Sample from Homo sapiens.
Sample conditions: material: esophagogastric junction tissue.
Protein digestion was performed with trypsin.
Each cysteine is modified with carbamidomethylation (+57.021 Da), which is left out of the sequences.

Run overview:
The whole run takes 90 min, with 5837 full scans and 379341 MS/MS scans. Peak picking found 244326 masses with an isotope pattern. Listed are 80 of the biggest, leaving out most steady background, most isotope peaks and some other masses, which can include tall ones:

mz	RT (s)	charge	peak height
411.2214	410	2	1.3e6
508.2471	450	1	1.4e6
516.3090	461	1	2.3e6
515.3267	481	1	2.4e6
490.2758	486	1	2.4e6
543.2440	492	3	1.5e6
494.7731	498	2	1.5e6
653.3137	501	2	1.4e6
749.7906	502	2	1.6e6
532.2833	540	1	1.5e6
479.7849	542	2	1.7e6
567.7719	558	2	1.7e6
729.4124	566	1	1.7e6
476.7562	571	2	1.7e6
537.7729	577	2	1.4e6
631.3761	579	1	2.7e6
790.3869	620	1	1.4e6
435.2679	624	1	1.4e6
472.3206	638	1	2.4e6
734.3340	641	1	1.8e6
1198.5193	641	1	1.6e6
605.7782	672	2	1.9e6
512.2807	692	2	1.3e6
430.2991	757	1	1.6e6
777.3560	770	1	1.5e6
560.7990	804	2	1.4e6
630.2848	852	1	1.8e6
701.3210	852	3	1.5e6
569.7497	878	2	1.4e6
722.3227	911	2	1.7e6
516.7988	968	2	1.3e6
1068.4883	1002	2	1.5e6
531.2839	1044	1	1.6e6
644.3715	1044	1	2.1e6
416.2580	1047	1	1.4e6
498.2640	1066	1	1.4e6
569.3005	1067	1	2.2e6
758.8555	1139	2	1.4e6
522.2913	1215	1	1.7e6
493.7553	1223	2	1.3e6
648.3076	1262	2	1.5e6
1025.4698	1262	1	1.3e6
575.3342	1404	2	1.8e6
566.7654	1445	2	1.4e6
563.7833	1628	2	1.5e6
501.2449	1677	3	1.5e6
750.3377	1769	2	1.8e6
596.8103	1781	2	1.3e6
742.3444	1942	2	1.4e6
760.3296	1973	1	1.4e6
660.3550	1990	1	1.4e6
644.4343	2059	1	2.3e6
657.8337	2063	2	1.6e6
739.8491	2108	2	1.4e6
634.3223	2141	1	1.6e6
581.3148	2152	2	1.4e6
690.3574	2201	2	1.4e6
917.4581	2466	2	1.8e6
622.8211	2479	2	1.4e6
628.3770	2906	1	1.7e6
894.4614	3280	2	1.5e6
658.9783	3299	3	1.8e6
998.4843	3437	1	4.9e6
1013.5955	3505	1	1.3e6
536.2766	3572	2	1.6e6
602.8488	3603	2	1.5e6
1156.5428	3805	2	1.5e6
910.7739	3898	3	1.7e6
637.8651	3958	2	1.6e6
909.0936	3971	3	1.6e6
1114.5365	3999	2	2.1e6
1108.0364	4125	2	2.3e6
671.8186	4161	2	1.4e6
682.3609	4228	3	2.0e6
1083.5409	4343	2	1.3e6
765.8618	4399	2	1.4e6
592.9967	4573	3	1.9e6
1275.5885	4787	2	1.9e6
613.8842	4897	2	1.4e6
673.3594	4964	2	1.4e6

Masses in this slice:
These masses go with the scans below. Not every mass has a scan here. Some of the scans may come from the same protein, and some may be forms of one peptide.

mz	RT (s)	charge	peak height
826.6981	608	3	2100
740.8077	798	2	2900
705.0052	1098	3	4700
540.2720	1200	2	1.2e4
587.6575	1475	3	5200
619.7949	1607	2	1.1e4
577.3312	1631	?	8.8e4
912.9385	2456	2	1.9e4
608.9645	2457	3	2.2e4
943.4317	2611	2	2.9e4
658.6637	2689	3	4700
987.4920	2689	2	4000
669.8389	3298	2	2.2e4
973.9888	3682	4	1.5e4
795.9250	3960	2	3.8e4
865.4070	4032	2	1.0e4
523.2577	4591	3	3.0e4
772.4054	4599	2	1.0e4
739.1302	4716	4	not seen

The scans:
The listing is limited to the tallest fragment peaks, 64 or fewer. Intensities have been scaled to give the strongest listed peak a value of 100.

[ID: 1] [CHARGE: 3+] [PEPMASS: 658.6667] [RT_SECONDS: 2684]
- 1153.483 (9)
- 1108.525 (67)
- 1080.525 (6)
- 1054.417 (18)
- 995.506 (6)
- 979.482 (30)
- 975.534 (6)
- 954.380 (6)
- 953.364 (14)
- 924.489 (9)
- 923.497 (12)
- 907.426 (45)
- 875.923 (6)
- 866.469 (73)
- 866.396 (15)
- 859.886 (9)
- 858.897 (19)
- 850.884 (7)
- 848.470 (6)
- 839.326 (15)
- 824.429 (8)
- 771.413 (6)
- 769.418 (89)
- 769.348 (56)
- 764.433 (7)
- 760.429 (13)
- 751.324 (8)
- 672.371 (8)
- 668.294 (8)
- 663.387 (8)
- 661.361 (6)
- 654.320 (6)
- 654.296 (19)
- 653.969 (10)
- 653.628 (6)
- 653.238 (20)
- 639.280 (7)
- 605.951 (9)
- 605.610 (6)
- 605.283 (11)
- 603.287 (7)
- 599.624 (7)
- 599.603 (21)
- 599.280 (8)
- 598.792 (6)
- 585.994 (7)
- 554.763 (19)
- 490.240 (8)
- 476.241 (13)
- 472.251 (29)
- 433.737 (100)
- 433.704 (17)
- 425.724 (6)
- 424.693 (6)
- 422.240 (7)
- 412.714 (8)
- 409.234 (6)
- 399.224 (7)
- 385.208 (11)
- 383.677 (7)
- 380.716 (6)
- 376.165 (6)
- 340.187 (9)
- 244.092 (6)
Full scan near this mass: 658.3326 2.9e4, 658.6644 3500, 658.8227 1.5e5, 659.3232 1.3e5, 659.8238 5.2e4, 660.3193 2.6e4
What it could be:
  TSDRPPDPLEPPSLPAER [90%]
Source protein: Mitochondrial antiviral-signaling protein (MAVS, Q7Z434)
Peaks accounted for: 340.187: internal-PLE | 376.165: b7-H2O++ | 385.208: y7++ | 424.693: b8-H2O++ | 433.704: b8++ | 433.737: y8++ | 472.251: y4 | 490.240: b9++ | 554.763: b10++ | 603.287: b11++ | 654.320: b6 | 672.371: y6 | 751.324: b7-H2O | 769.348: b7 | 769.418: y7 | 848.470: y8-H2O | 866.396: b8 | 866.469: y8 | 979.482: b9 | 995.506: y9 | 1080.525: a10 | 1108.525: b10

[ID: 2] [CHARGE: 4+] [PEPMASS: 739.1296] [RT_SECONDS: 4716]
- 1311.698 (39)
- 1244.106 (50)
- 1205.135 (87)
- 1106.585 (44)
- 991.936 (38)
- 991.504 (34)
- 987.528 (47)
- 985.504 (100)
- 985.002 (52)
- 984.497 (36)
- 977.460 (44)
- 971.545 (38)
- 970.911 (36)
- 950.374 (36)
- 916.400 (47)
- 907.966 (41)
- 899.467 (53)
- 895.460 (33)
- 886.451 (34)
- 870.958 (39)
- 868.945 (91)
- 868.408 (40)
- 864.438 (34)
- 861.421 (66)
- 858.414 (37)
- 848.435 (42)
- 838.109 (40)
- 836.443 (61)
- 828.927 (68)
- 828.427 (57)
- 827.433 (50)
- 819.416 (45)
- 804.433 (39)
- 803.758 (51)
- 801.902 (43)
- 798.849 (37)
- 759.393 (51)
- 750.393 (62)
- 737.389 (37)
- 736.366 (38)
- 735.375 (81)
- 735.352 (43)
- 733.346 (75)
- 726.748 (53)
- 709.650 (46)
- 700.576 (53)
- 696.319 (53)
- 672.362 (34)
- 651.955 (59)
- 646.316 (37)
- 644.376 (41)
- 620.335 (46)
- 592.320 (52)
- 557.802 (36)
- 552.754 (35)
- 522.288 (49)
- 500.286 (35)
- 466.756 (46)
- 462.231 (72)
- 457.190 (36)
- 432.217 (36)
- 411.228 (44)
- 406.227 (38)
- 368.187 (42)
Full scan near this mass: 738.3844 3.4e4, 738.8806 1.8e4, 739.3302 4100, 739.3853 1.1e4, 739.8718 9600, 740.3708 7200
What it could be:
  HLNQIEEQILDHLAWKPESPLWEK [90%]
Source protein: Retinoblastoma-like protein 2 (RBL2, Q08999)
Peaks accounted for: 368.187: b6++ | 462.231: y3 | 672.362: y5 | 735.375: b6 | 759.393: y6 | 801.902: y13-H2O++ | 819.416: b14-NH3++ | 864.438: b7 | 985.002: b16++ | 985.504: y8

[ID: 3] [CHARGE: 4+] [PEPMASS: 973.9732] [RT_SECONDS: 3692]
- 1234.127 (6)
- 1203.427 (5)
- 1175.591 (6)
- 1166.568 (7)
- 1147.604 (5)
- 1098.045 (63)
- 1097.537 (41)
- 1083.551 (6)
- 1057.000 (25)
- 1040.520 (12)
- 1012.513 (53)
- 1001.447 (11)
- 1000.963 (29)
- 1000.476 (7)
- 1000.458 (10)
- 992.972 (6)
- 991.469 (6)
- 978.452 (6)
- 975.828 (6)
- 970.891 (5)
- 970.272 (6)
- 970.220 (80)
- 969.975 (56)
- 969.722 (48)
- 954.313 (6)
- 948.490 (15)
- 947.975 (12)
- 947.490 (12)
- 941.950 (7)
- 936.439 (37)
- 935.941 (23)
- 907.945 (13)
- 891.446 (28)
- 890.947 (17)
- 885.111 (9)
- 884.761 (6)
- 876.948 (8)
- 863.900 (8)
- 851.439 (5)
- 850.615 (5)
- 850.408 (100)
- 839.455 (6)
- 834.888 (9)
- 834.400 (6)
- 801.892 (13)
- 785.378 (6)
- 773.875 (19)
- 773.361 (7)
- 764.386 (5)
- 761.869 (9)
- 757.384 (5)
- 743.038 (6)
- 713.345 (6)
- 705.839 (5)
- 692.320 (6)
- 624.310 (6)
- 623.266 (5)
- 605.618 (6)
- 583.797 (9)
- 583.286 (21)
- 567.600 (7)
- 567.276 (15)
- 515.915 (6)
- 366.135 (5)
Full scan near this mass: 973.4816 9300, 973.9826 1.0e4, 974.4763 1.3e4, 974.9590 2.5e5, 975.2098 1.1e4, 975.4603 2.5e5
What it could be:
  SEGTFGIHVAENPSIQLLEGNPGPPADPDGGPRPQADR [90%]
Source protein: Mitochondrial antiviral-signaling protein (MAVS, Q7Z434)
Peaks accounted for: 515.915: y15+++ | 567.276: y17+++ | 583.286: y11++ | 692.320: b7 | 761.869: b15-NH3++ | 773.361: y15++ | 785.378: y23+++ | 801.892: y16++ | 834.400: b16++ | 839.455: y7 | 850.408: y17++ | 890.947: b17++ | 891.446: b17++ M+1 | 935.941: y19++ | 936.439: y19++ M+1 | 947.490: b18++ | 969.722: prec-NH3++++ | 969.975: prec-NH3++++ M+1 | 970.220: prec-NH3++++ M+2 | 991.469: y20-H2O++ | 1000.458: y20++ | 1040.520: b20++ | 1057.000: y21++ | 1097.537: b21++ | 1098.045: b21++ M+1 | 1234.127: y24++

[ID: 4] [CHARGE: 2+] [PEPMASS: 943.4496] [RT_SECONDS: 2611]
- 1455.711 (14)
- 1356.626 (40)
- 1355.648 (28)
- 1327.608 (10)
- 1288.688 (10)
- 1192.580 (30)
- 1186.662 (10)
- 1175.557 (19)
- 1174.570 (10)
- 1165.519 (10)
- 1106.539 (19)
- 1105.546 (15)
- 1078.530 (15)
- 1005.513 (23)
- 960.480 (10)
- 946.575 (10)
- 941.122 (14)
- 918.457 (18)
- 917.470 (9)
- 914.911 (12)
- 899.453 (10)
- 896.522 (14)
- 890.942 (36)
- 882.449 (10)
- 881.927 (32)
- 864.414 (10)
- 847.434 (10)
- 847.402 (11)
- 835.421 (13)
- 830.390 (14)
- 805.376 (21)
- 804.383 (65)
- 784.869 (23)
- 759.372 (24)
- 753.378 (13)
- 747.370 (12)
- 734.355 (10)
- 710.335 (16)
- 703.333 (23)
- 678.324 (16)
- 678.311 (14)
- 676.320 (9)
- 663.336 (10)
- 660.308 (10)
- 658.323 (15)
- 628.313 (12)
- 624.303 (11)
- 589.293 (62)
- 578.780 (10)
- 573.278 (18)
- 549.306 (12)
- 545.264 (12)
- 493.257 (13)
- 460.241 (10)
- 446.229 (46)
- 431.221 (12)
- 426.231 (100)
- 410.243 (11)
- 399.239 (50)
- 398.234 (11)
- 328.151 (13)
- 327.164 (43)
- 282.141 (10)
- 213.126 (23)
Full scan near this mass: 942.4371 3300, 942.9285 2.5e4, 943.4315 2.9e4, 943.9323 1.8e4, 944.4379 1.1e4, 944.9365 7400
What it could be: unidentified

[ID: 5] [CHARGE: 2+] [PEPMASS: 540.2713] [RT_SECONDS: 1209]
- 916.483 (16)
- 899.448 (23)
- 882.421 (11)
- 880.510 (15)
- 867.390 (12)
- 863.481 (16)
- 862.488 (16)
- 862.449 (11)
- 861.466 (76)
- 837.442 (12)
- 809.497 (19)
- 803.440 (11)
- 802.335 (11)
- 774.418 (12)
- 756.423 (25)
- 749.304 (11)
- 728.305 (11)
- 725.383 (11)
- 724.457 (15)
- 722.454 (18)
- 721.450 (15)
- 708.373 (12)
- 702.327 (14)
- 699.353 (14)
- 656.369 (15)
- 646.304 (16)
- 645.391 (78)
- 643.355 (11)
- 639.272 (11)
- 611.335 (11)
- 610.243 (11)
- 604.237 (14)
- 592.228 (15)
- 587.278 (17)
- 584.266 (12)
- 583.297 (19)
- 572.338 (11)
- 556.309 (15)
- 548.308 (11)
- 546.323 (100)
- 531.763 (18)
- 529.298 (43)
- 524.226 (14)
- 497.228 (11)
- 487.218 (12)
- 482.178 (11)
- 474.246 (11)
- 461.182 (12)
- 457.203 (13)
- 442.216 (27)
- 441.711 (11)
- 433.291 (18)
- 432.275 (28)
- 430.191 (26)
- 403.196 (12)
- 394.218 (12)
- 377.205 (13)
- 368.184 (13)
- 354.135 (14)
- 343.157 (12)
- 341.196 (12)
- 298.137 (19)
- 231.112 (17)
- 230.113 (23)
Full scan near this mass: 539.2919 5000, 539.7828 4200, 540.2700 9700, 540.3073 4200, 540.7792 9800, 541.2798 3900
What it could be: no confident match

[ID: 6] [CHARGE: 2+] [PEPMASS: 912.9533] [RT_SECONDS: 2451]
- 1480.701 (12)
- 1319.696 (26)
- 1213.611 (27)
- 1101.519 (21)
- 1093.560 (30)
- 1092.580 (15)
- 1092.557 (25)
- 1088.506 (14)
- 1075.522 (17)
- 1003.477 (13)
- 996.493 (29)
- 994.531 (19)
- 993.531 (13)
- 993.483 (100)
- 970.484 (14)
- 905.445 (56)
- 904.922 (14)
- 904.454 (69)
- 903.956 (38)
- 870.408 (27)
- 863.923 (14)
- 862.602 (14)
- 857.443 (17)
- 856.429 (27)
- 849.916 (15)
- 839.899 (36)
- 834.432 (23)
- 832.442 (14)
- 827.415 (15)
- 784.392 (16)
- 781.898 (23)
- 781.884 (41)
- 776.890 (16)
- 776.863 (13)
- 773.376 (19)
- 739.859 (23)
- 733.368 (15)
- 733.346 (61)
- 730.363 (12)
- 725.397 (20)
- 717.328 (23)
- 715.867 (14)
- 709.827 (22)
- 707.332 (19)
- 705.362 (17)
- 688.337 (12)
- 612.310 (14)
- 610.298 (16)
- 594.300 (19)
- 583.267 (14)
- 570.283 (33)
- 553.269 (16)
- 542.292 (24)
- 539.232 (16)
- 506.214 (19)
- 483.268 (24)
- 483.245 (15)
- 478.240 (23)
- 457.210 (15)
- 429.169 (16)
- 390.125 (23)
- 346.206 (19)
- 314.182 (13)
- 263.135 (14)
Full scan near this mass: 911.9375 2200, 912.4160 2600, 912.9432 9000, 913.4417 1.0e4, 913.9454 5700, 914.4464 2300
What it could be:
  VYNENLVHMIEHAQK [99%]
Source protein: Pre-mRNA-splicing factor SPF27 (BCAS2, O75934)
Peaks accounted for: 263.135: b2 | 346.206: y3 | 483.268: y4 | 506.214: b4 | 594.300: y5-H2O | 612.310: y5 | 715.867: y12-H2O++ | 725.397: y6 | 733.346: b6 | 773.376: y13-NH3++ | 781.884: y13++ | 839.899: b14++ | 856.429: y7 | 903.956: prec-H2O++ | 904.454: prec-NH3++ | 993.483: y8 | 1075.522: y9-NH3 | 1092.557: y9 | 1093.560: y9 M+1 | 1213.611: b10 | 1319.696: y11

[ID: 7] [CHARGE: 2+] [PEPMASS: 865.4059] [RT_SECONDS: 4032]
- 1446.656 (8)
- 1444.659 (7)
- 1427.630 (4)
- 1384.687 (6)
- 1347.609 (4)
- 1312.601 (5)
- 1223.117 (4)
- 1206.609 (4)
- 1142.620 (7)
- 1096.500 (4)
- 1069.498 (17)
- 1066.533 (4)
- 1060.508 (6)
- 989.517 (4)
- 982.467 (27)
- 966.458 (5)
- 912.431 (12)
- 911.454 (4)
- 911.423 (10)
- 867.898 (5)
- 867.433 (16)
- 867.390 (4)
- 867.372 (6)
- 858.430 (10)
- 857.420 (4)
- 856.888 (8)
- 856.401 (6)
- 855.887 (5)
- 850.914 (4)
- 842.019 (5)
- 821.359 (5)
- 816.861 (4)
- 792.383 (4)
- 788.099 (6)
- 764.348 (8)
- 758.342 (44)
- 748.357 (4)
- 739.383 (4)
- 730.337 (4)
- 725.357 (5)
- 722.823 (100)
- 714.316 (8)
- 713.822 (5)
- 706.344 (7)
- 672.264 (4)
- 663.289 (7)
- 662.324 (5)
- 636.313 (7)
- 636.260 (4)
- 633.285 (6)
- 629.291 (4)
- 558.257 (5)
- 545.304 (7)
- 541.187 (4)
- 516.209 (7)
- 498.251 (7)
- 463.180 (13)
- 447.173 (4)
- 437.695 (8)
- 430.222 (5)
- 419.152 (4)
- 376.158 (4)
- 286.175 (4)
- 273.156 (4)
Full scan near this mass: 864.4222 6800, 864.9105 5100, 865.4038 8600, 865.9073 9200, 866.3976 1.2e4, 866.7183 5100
What it could be:
  LTAPDYSAFETDIMR [99%]
Source protein: Pre-mRNA-splicing factor SPF27 (BCAS2, O75934)
Peaks accounted for: 286.175: b3 | 463.180: internal-PDYS | 498.251: b5 | 713.822: y12-H2O++ | 714.316: y12-NH3++ | 722.823: y12++ | 730.337: b7-H2O | 748.357: b7 | 758.342: y13++ | 764.348: y6 | 856.401: prec-H2O++ | 856.888: prec-NH3++ | 911.423: y7 | 966.458: b9 | 982.467: y8 | 1069.498: y9 | 1347.609: y11 | 1427.630: y12-NH3 | 1444.659: y12

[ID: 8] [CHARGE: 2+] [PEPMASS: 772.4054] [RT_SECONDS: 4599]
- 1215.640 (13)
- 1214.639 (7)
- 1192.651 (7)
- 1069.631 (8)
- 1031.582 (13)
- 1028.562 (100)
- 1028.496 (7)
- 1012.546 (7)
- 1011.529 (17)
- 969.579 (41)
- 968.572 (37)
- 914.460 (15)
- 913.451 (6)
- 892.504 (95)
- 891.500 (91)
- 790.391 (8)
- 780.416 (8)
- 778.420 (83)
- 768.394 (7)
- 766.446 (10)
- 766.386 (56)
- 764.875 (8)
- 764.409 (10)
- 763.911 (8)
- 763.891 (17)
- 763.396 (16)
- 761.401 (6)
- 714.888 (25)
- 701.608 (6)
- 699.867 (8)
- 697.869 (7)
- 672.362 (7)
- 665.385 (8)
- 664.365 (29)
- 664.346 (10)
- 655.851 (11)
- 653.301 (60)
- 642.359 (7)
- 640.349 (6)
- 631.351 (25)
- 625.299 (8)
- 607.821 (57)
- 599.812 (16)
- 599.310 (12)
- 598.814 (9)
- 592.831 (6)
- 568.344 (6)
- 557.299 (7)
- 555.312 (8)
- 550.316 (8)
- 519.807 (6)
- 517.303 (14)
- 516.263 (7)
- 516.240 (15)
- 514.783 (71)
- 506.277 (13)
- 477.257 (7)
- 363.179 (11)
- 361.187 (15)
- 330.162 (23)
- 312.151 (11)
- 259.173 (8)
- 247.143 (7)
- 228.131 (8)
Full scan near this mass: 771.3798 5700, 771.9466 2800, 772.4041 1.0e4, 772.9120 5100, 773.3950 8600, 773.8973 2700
What it could be:
  DTLWHLFNTLQR [99%]
Source protein: Mitochondrial antiviral-signaling protein (MAVS, Q7Z434)
Peaks accounted for: 312.151: b3-H2O | 330.162: b3 | 506.277: y8-NH3++ | 514.783: y8++ | 516.240: b4 | 517.303: y4 | 598.814: y9-H2O++ | 599.310: y9-NH3++ | 599.812: y9-NH3++ M+1 | 607.821: y9++ | 631.351: y5 | 653.301: b5 | 655.851: y10-NH3++ | 664.365: y10++ | 714.888: y11++ | 761.401: y6-NH3 | 763.396: prec-H2O++ | 763.891: prec-NH3++ | 766.386: b6 | 778.420: y6 | 891.500: y7 | 892.504: y7 M+1 | 913.451: b7 | 1011.529: y8-NH3 | 1028.562: y8 | 1214.639: y9

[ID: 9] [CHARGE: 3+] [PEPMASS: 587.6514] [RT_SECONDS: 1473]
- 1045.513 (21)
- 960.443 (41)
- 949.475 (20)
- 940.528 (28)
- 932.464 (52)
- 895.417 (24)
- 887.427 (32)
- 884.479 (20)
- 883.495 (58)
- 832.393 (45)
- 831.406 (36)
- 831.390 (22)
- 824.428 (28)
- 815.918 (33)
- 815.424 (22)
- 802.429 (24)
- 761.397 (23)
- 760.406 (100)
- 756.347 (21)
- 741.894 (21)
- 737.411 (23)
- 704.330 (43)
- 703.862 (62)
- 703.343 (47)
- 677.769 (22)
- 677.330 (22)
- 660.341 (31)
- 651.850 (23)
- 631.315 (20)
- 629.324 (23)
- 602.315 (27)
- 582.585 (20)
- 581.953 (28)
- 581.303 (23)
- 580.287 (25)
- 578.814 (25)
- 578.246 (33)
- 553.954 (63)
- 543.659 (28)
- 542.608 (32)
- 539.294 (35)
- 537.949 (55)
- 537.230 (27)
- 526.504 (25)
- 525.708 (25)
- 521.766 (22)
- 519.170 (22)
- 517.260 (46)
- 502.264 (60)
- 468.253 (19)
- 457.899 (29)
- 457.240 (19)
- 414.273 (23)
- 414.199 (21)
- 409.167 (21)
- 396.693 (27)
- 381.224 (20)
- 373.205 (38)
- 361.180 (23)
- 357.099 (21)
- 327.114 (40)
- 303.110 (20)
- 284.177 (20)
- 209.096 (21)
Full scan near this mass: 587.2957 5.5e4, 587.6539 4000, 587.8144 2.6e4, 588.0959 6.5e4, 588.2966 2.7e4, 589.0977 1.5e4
What it could be:
  IQLSQNHPVYISPHK [99%]
Source protein: Retinoblastoma-like protein 2 (RBL2, Q08999)
Peaks accounted for: 284.177: y2 | 381.224: y3 | 457.240: internal-QLSQ | 468.253: y4 | 539.294: y9++ | 660.341: y11++ | 703.862: y12++ | 760.406: y13++ | 815.424: y14-H2O++ | 815.918: y14-NH3++ | 824.428: y14++ | 940.528: y8

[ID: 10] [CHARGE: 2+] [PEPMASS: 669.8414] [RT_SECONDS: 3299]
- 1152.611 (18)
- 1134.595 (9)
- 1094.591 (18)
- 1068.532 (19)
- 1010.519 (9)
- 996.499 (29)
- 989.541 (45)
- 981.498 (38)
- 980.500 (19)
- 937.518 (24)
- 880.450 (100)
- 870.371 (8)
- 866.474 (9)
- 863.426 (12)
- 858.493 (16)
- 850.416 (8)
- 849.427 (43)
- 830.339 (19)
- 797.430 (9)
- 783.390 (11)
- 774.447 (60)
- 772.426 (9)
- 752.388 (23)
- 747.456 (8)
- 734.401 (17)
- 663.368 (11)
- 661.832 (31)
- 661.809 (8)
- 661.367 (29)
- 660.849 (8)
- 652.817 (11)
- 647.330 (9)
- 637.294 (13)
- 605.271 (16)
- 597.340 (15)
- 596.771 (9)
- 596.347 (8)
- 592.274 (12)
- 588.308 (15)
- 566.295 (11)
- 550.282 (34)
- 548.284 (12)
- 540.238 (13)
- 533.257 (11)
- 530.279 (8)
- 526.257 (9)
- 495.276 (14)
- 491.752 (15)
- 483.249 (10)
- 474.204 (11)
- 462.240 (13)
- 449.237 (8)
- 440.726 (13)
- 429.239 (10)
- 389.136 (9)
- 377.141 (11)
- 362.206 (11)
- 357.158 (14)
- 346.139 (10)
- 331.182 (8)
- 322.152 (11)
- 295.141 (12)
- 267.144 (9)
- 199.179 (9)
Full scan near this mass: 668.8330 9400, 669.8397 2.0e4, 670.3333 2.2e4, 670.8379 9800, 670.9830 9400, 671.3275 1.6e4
What it could be:
  GGDLFDAITSTNK [90%]
Source protein: Serine/threonine-protein kinase DCLK1 (DCLK1, O15075)
Peaks accounted for: 362.206: y3 | 449.237: y4 | 533.257: y5-NH3 | 550.282: y5 | 663.368: y6 | 734.401: y7 | 849.427: y8 | 996.499: y9

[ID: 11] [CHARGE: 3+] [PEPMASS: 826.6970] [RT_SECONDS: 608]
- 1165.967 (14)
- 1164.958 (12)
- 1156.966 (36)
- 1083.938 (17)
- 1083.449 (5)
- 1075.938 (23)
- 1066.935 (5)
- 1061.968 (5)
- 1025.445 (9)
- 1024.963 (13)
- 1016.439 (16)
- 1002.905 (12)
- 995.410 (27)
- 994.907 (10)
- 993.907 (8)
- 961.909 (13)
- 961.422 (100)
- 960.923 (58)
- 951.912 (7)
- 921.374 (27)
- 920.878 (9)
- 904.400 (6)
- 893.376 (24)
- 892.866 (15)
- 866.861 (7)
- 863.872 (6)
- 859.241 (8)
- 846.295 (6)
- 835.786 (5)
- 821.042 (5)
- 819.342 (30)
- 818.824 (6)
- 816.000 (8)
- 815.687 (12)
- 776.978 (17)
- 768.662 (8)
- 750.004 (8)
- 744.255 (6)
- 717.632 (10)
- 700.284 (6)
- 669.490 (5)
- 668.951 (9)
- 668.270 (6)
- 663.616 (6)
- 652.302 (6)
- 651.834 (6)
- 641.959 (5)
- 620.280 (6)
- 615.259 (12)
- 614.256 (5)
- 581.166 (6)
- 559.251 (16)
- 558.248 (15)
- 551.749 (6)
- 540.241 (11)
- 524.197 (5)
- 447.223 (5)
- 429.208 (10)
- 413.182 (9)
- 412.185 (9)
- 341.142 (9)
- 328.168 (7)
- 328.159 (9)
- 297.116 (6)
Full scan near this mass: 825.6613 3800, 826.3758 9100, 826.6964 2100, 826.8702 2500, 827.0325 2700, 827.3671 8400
What it could be:
  ETQAQPPDGDHSPGNHEQSYVGK [60%]
Source protein: Peroxisomal membrane protein PEX16 (PEX16, Q9Y5Y5), if the peptide is right
Peaks accounted for: 341.142: b3-H2O | 412.185: b4-H2O | 540.241: b5-H2O | 558.248: b5 | 700.284: b14-H2O++ | 750.004: y21+++ | 821.042: prec-NH3+++ | 863.872: y16++ | 951.912: y18-H2O++ | 960.923: y18++ | 961.422: y18++ M+1 | 1016.439: y19-NH3++ | 1024.963: y19++

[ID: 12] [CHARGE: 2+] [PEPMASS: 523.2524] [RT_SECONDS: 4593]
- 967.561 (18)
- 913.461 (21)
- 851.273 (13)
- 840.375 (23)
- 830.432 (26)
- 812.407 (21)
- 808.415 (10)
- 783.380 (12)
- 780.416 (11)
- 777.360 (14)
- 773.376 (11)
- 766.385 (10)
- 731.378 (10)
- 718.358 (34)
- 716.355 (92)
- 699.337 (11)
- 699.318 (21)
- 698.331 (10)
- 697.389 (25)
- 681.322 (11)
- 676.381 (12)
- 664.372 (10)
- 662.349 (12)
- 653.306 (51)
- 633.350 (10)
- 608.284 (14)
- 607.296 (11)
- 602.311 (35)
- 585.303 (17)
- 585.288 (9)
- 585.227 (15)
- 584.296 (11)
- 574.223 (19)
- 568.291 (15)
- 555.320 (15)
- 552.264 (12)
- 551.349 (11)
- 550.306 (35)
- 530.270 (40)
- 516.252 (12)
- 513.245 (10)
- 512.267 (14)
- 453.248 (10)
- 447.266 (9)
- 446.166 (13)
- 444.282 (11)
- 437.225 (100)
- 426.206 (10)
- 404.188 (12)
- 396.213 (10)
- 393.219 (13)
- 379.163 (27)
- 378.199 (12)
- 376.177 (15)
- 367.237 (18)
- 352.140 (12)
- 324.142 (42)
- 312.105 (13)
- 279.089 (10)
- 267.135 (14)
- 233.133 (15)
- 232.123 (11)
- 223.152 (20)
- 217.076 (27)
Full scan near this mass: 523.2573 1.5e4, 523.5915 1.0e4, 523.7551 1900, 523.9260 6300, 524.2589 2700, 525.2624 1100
Compared with scan 8, the neutral mass is about 498.31 Da lighter. Recurring here: scan 8's b4, b5, b6 and b7.
What it could be:
  DTLWHLFN [98%]
Source protein: Mitochondrial antiviral-signaling protein (MAVS, Q7Z434)
Peaks accounted for: 393.219: y3 | 512.267: y4-H2O | 513.245: y4-NH3 | 516.252: b4 | 530.270: y4 | 653.306: b5 | 699.318: y5-NH3 | 716.355: y5 | 766.385: b6 | 812.407: y6-NH3 | 913.461: b7

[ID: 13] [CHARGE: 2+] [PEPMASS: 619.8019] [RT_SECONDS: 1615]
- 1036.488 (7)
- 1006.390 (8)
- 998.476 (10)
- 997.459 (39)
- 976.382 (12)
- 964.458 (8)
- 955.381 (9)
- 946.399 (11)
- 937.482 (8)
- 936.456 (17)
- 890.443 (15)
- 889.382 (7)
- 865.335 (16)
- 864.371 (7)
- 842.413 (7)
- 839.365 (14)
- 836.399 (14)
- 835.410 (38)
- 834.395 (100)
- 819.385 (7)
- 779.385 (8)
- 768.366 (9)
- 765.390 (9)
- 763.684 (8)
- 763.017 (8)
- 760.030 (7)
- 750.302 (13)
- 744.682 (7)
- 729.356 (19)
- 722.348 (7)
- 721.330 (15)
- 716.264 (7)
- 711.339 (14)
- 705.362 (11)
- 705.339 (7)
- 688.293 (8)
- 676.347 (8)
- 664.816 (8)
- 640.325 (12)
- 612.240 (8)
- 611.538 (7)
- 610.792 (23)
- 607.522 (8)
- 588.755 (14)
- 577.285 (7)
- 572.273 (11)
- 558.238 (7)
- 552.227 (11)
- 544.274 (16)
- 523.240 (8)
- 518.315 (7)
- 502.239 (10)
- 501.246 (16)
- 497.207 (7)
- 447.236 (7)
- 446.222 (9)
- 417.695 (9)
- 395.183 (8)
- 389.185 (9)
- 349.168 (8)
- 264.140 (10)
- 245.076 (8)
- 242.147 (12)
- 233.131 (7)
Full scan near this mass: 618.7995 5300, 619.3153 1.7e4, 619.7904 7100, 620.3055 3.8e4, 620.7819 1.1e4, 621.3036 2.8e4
What it could be:
  LQYPAGYPSDK [90%]
Source protein: E3 ubiquitin-protein ligase UHRF2 (UHRF2, Q96PU4)
Peaks accounted for: 242.147: b2 | 349.168: y3 | 417.695: y8++ | 446.222: y4 | 610.792: prec-H2O++ | 834.395: y8 | 890.443: b8 | 997.459: y9

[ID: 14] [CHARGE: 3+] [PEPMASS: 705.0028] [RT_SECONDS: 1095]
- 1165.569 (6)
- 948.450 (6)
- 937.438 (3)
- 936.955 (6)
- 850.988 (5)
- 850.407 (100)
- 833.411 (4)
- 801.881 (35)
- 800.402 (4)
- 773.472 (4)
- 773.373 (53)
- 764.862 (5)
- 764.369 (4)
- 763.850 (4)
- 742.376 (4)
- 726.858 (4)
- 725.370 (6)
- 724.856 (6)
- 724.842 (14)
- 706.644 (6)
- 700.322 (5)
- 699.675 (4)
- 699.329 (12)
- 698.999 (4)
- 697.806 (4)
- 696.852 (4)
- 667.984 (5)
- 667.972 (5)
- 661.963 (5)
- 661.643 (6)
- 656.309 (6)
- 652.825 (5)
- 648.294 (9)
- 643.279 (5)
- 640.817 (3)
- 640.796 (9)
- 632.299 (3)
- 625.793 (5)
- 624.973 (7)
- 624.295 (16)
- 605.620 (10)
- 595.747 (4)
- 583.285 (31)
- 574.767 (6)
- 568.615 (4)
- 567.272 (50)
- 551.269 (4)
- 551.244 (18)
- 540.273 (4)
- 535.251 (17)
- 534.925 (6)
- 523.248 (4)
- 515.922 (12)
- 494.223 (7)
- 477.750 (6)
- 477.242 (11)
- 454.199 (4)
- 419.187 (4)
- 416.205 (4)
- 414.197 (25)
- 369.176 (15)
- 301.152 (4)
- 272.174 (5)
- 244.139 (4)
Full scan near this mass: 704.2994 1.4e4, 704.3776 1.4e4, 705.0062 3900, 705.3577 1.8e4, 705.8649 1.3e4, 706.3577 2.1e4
Relative to scan 3, the neutral mass is about 1779.88 Da lighter. Shared peaks include that scan's y11++, y15++, y16++ and y17++.
What it could be:
  LEGNPGPPADPDGGPRPQADR [90%]
Source protein: Mitochondrial antiviral-signaling protein (MAVS, Q7Z434)
Peaks accounted for: 414.197: b4 | 477.242: y9++ | 494.223: b5-NH3 | 535.251: internal-PGPPAD | 551.244: b6-NH3 | 574.767: y11-NH3++ | 583.285: y11++ | 624.295: y19+++ | 632.299: y12-NH3++ | 640.796: y12++ | 648.294: b7-NH3 | 698.999: prec-H2O+++ | 699.329: prec-NH3+++ | 724.842: y14++ | 725.370: y6-NH3 | 764.369: b16++ | 764.862: y15-NH3++ | 773.373: y15++ | 801.881: y16++ | 833.411: b9 | 850.407: y17++ | 948.450: b10 | 1165.569: y11

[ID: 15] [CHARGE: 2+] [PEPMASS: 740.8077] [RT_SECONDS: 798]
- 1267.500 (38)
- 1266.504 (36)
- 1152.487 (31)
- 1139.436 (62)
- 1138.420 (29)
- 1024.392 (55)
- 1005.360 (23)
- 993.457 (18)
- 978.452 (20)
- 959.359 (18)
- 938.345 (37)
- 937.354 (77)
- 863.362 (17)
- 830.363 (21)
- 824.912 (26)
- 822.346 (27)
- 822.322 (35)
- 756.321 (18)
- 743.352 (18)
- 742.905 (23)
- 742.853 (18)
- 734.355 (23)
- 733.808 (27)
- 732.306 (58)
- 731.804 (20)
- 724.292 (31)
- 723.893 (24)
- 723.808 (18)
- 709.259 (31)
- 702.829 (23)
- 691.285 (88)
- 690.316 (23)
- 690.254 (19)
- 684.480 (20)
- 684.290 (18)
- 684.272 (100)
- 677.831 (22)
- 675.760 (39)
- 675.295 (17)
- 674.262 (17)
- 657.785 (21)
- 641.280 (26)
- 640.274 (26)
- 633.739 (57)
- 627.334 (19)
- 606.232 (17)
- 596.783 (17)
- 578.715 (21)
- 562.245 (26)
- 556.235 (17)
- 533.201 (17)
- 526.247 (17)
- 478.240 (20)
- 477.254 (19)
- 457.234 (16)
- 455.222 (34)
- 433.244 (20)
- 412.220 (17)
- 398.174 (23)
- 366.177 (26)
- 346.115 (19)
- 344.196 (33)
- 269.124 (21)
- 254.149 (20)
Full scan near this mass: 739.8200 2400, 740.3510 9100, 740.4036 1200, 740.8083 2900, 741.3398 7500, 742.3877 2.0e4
What it could be:
  LTGANSDMEEEER [99%]
Source protein: Retinoblastoma-like protein 2 (RBL2, Q08999)
Peaks accounted for: 254.149: b3-H2O | 457.234: b5 | 562.245: y4 | 633.739: y11++ | 641.280: b7-H2O | 674.262: y5-NH3 | 675.760: y12-NH3++ | 684.272: y12++ | 691.285: y5 | 731.804: prec-H2O++ | 732.306: prec-NH3++ | 822.322: y6 | 937.354: y7 | 1024.392: y8 | 1138.420: y9 | 1266.504: y11 | 1267.500: y11 M+1

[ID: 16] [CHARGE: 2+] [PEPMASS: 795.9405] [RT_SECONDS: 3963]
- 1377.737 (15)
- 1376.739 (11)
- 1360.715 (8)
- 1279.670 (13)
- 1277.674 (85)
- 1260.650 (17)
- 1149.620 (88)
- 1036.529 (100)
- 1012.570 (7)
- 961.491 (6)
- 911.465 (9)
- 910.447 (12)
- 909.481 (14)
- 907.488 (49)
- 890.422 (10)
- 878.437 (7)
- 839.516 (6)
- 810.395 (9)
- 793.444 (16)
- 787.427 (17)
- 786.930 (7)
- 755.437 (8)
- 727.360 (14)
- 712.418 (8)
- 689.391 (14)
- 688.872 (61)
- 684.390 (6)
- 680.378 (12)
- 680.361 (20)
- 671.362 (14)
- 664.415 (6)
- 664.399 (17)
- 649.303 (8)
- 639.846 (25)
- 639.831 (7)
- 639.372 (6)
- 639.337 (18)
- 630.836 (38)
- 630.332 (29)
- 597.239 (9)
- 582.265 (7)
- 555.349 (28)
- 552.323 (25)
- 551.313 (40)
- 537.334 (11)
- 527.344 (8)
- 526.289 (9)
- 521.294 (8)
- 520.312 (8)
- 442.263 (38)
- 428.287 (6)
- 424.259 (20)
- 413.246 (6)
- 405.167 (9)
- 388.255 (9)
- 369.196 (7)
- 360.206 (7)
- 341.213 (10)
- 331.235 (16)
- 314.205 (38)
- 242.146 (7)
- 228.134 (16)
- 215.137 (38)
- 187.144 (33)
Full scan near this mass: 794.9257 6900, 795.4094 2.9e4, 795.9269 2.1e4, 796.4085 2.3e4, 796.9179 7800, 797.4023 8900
What it could be:
  TIVQLENEIYQIK [99%]
Source protein: Pre-mRNA-splicing factor SPF27 (BCAS2, O75934)
Peaks accounted for: 187.144: a2 | 215.137: b2 | 228.134: internal-VQ | 314.205: b3 | 388.255: y3 | 424.259: b4-H2O | 442.263: b4 | 537.334: b5-H2O | 551.313: y4 | 555.349: b5 | 630.332: y10-H2O++ | 630.836: y10-H2O++ M+1 | 639.337: y10++ | 664.399: y5 | 680.361: y11-NH3++ | 684.390: b6 | 688.872: y11++ | 786.930: prec-H2O++ | 787.427: prec-NH3++ | 793.444: y6 | 907.488: y7 | 910.447: b8-NH3 | 1036.529: y8 | 1149.620: y9 | 1260.650: y10-NH3 | 1277.674: y10 | 1376.739: y11 | 1377.737: y11 M+1

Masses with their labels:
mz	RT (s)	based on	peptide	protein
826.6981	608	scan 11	ETQAQPPDGDHSPGNHEQSYVGK (uncertain)	PEX16, if the peptide is right
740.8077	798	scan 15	LTGANSDMEEEER	RBL2
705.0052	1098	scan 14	LEGNPGPPADPDGGPRPQADR	MAVS
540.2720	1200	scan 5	unlabelled	-
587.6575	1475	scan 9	IQLSQNHPVYISPHK	RBL2
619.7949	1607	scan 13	LQYPAGYPSDK	UHRF2
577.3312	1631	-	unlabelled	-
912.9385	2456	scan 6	VYNENLVHMIEHAQK	BCAS2
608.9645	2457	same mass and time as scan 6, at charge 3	VYNENLVHMIEHAQK	BCAS2
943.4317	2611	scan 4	unlabelled	-
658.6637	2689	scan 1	TSDRPPDPLEPPSLPAER	MAVS
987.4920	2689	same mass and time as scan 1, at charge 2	TSDRPPDPLEPPSLPAER	MAVS
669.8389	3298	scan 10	GGDLFDAITSTNK	DCLK1
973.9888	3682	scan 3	SEGTFGIHVAENPSIQLLEGNPGPPADPDGGPRPQADR	MAVS
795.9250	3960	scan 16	TIVQLENEIYQIK	BCAS2
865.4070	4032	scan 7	LTAPDYSAFETDIMR	BCAS2
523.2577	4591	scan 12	DTLWHLFN	MAVS
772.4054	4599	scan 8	DTLWHLFNTLQR	MAVS
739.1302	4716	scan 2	HLNQIEEQILDHLAWKPESPLWEK	RBL2

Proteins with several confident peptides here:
- Scans 1, 3, 8, 12 and 14: 5 peptides of Mitochondrial antiviral-signaling protein (MAVS, Q7Z434). These scans cover residues 53-64, 99-116 and 462-499 of its 540 residues.
- Scans 2, 9 and 15: 3 peptides of Retinoblastoma-like protein 2 (RBL2, Q08999). These scans cover residues 585-608, 990-1002 and 1048-1062 of its 1139 residues.
- Scans 6, 7 and 16: 3 peptides of Pre-mRNA-splicing factor SPF27 (BCAS2, O75934). These scans cover residues 53-67, 137-151 and 198-210 of its 225 residues.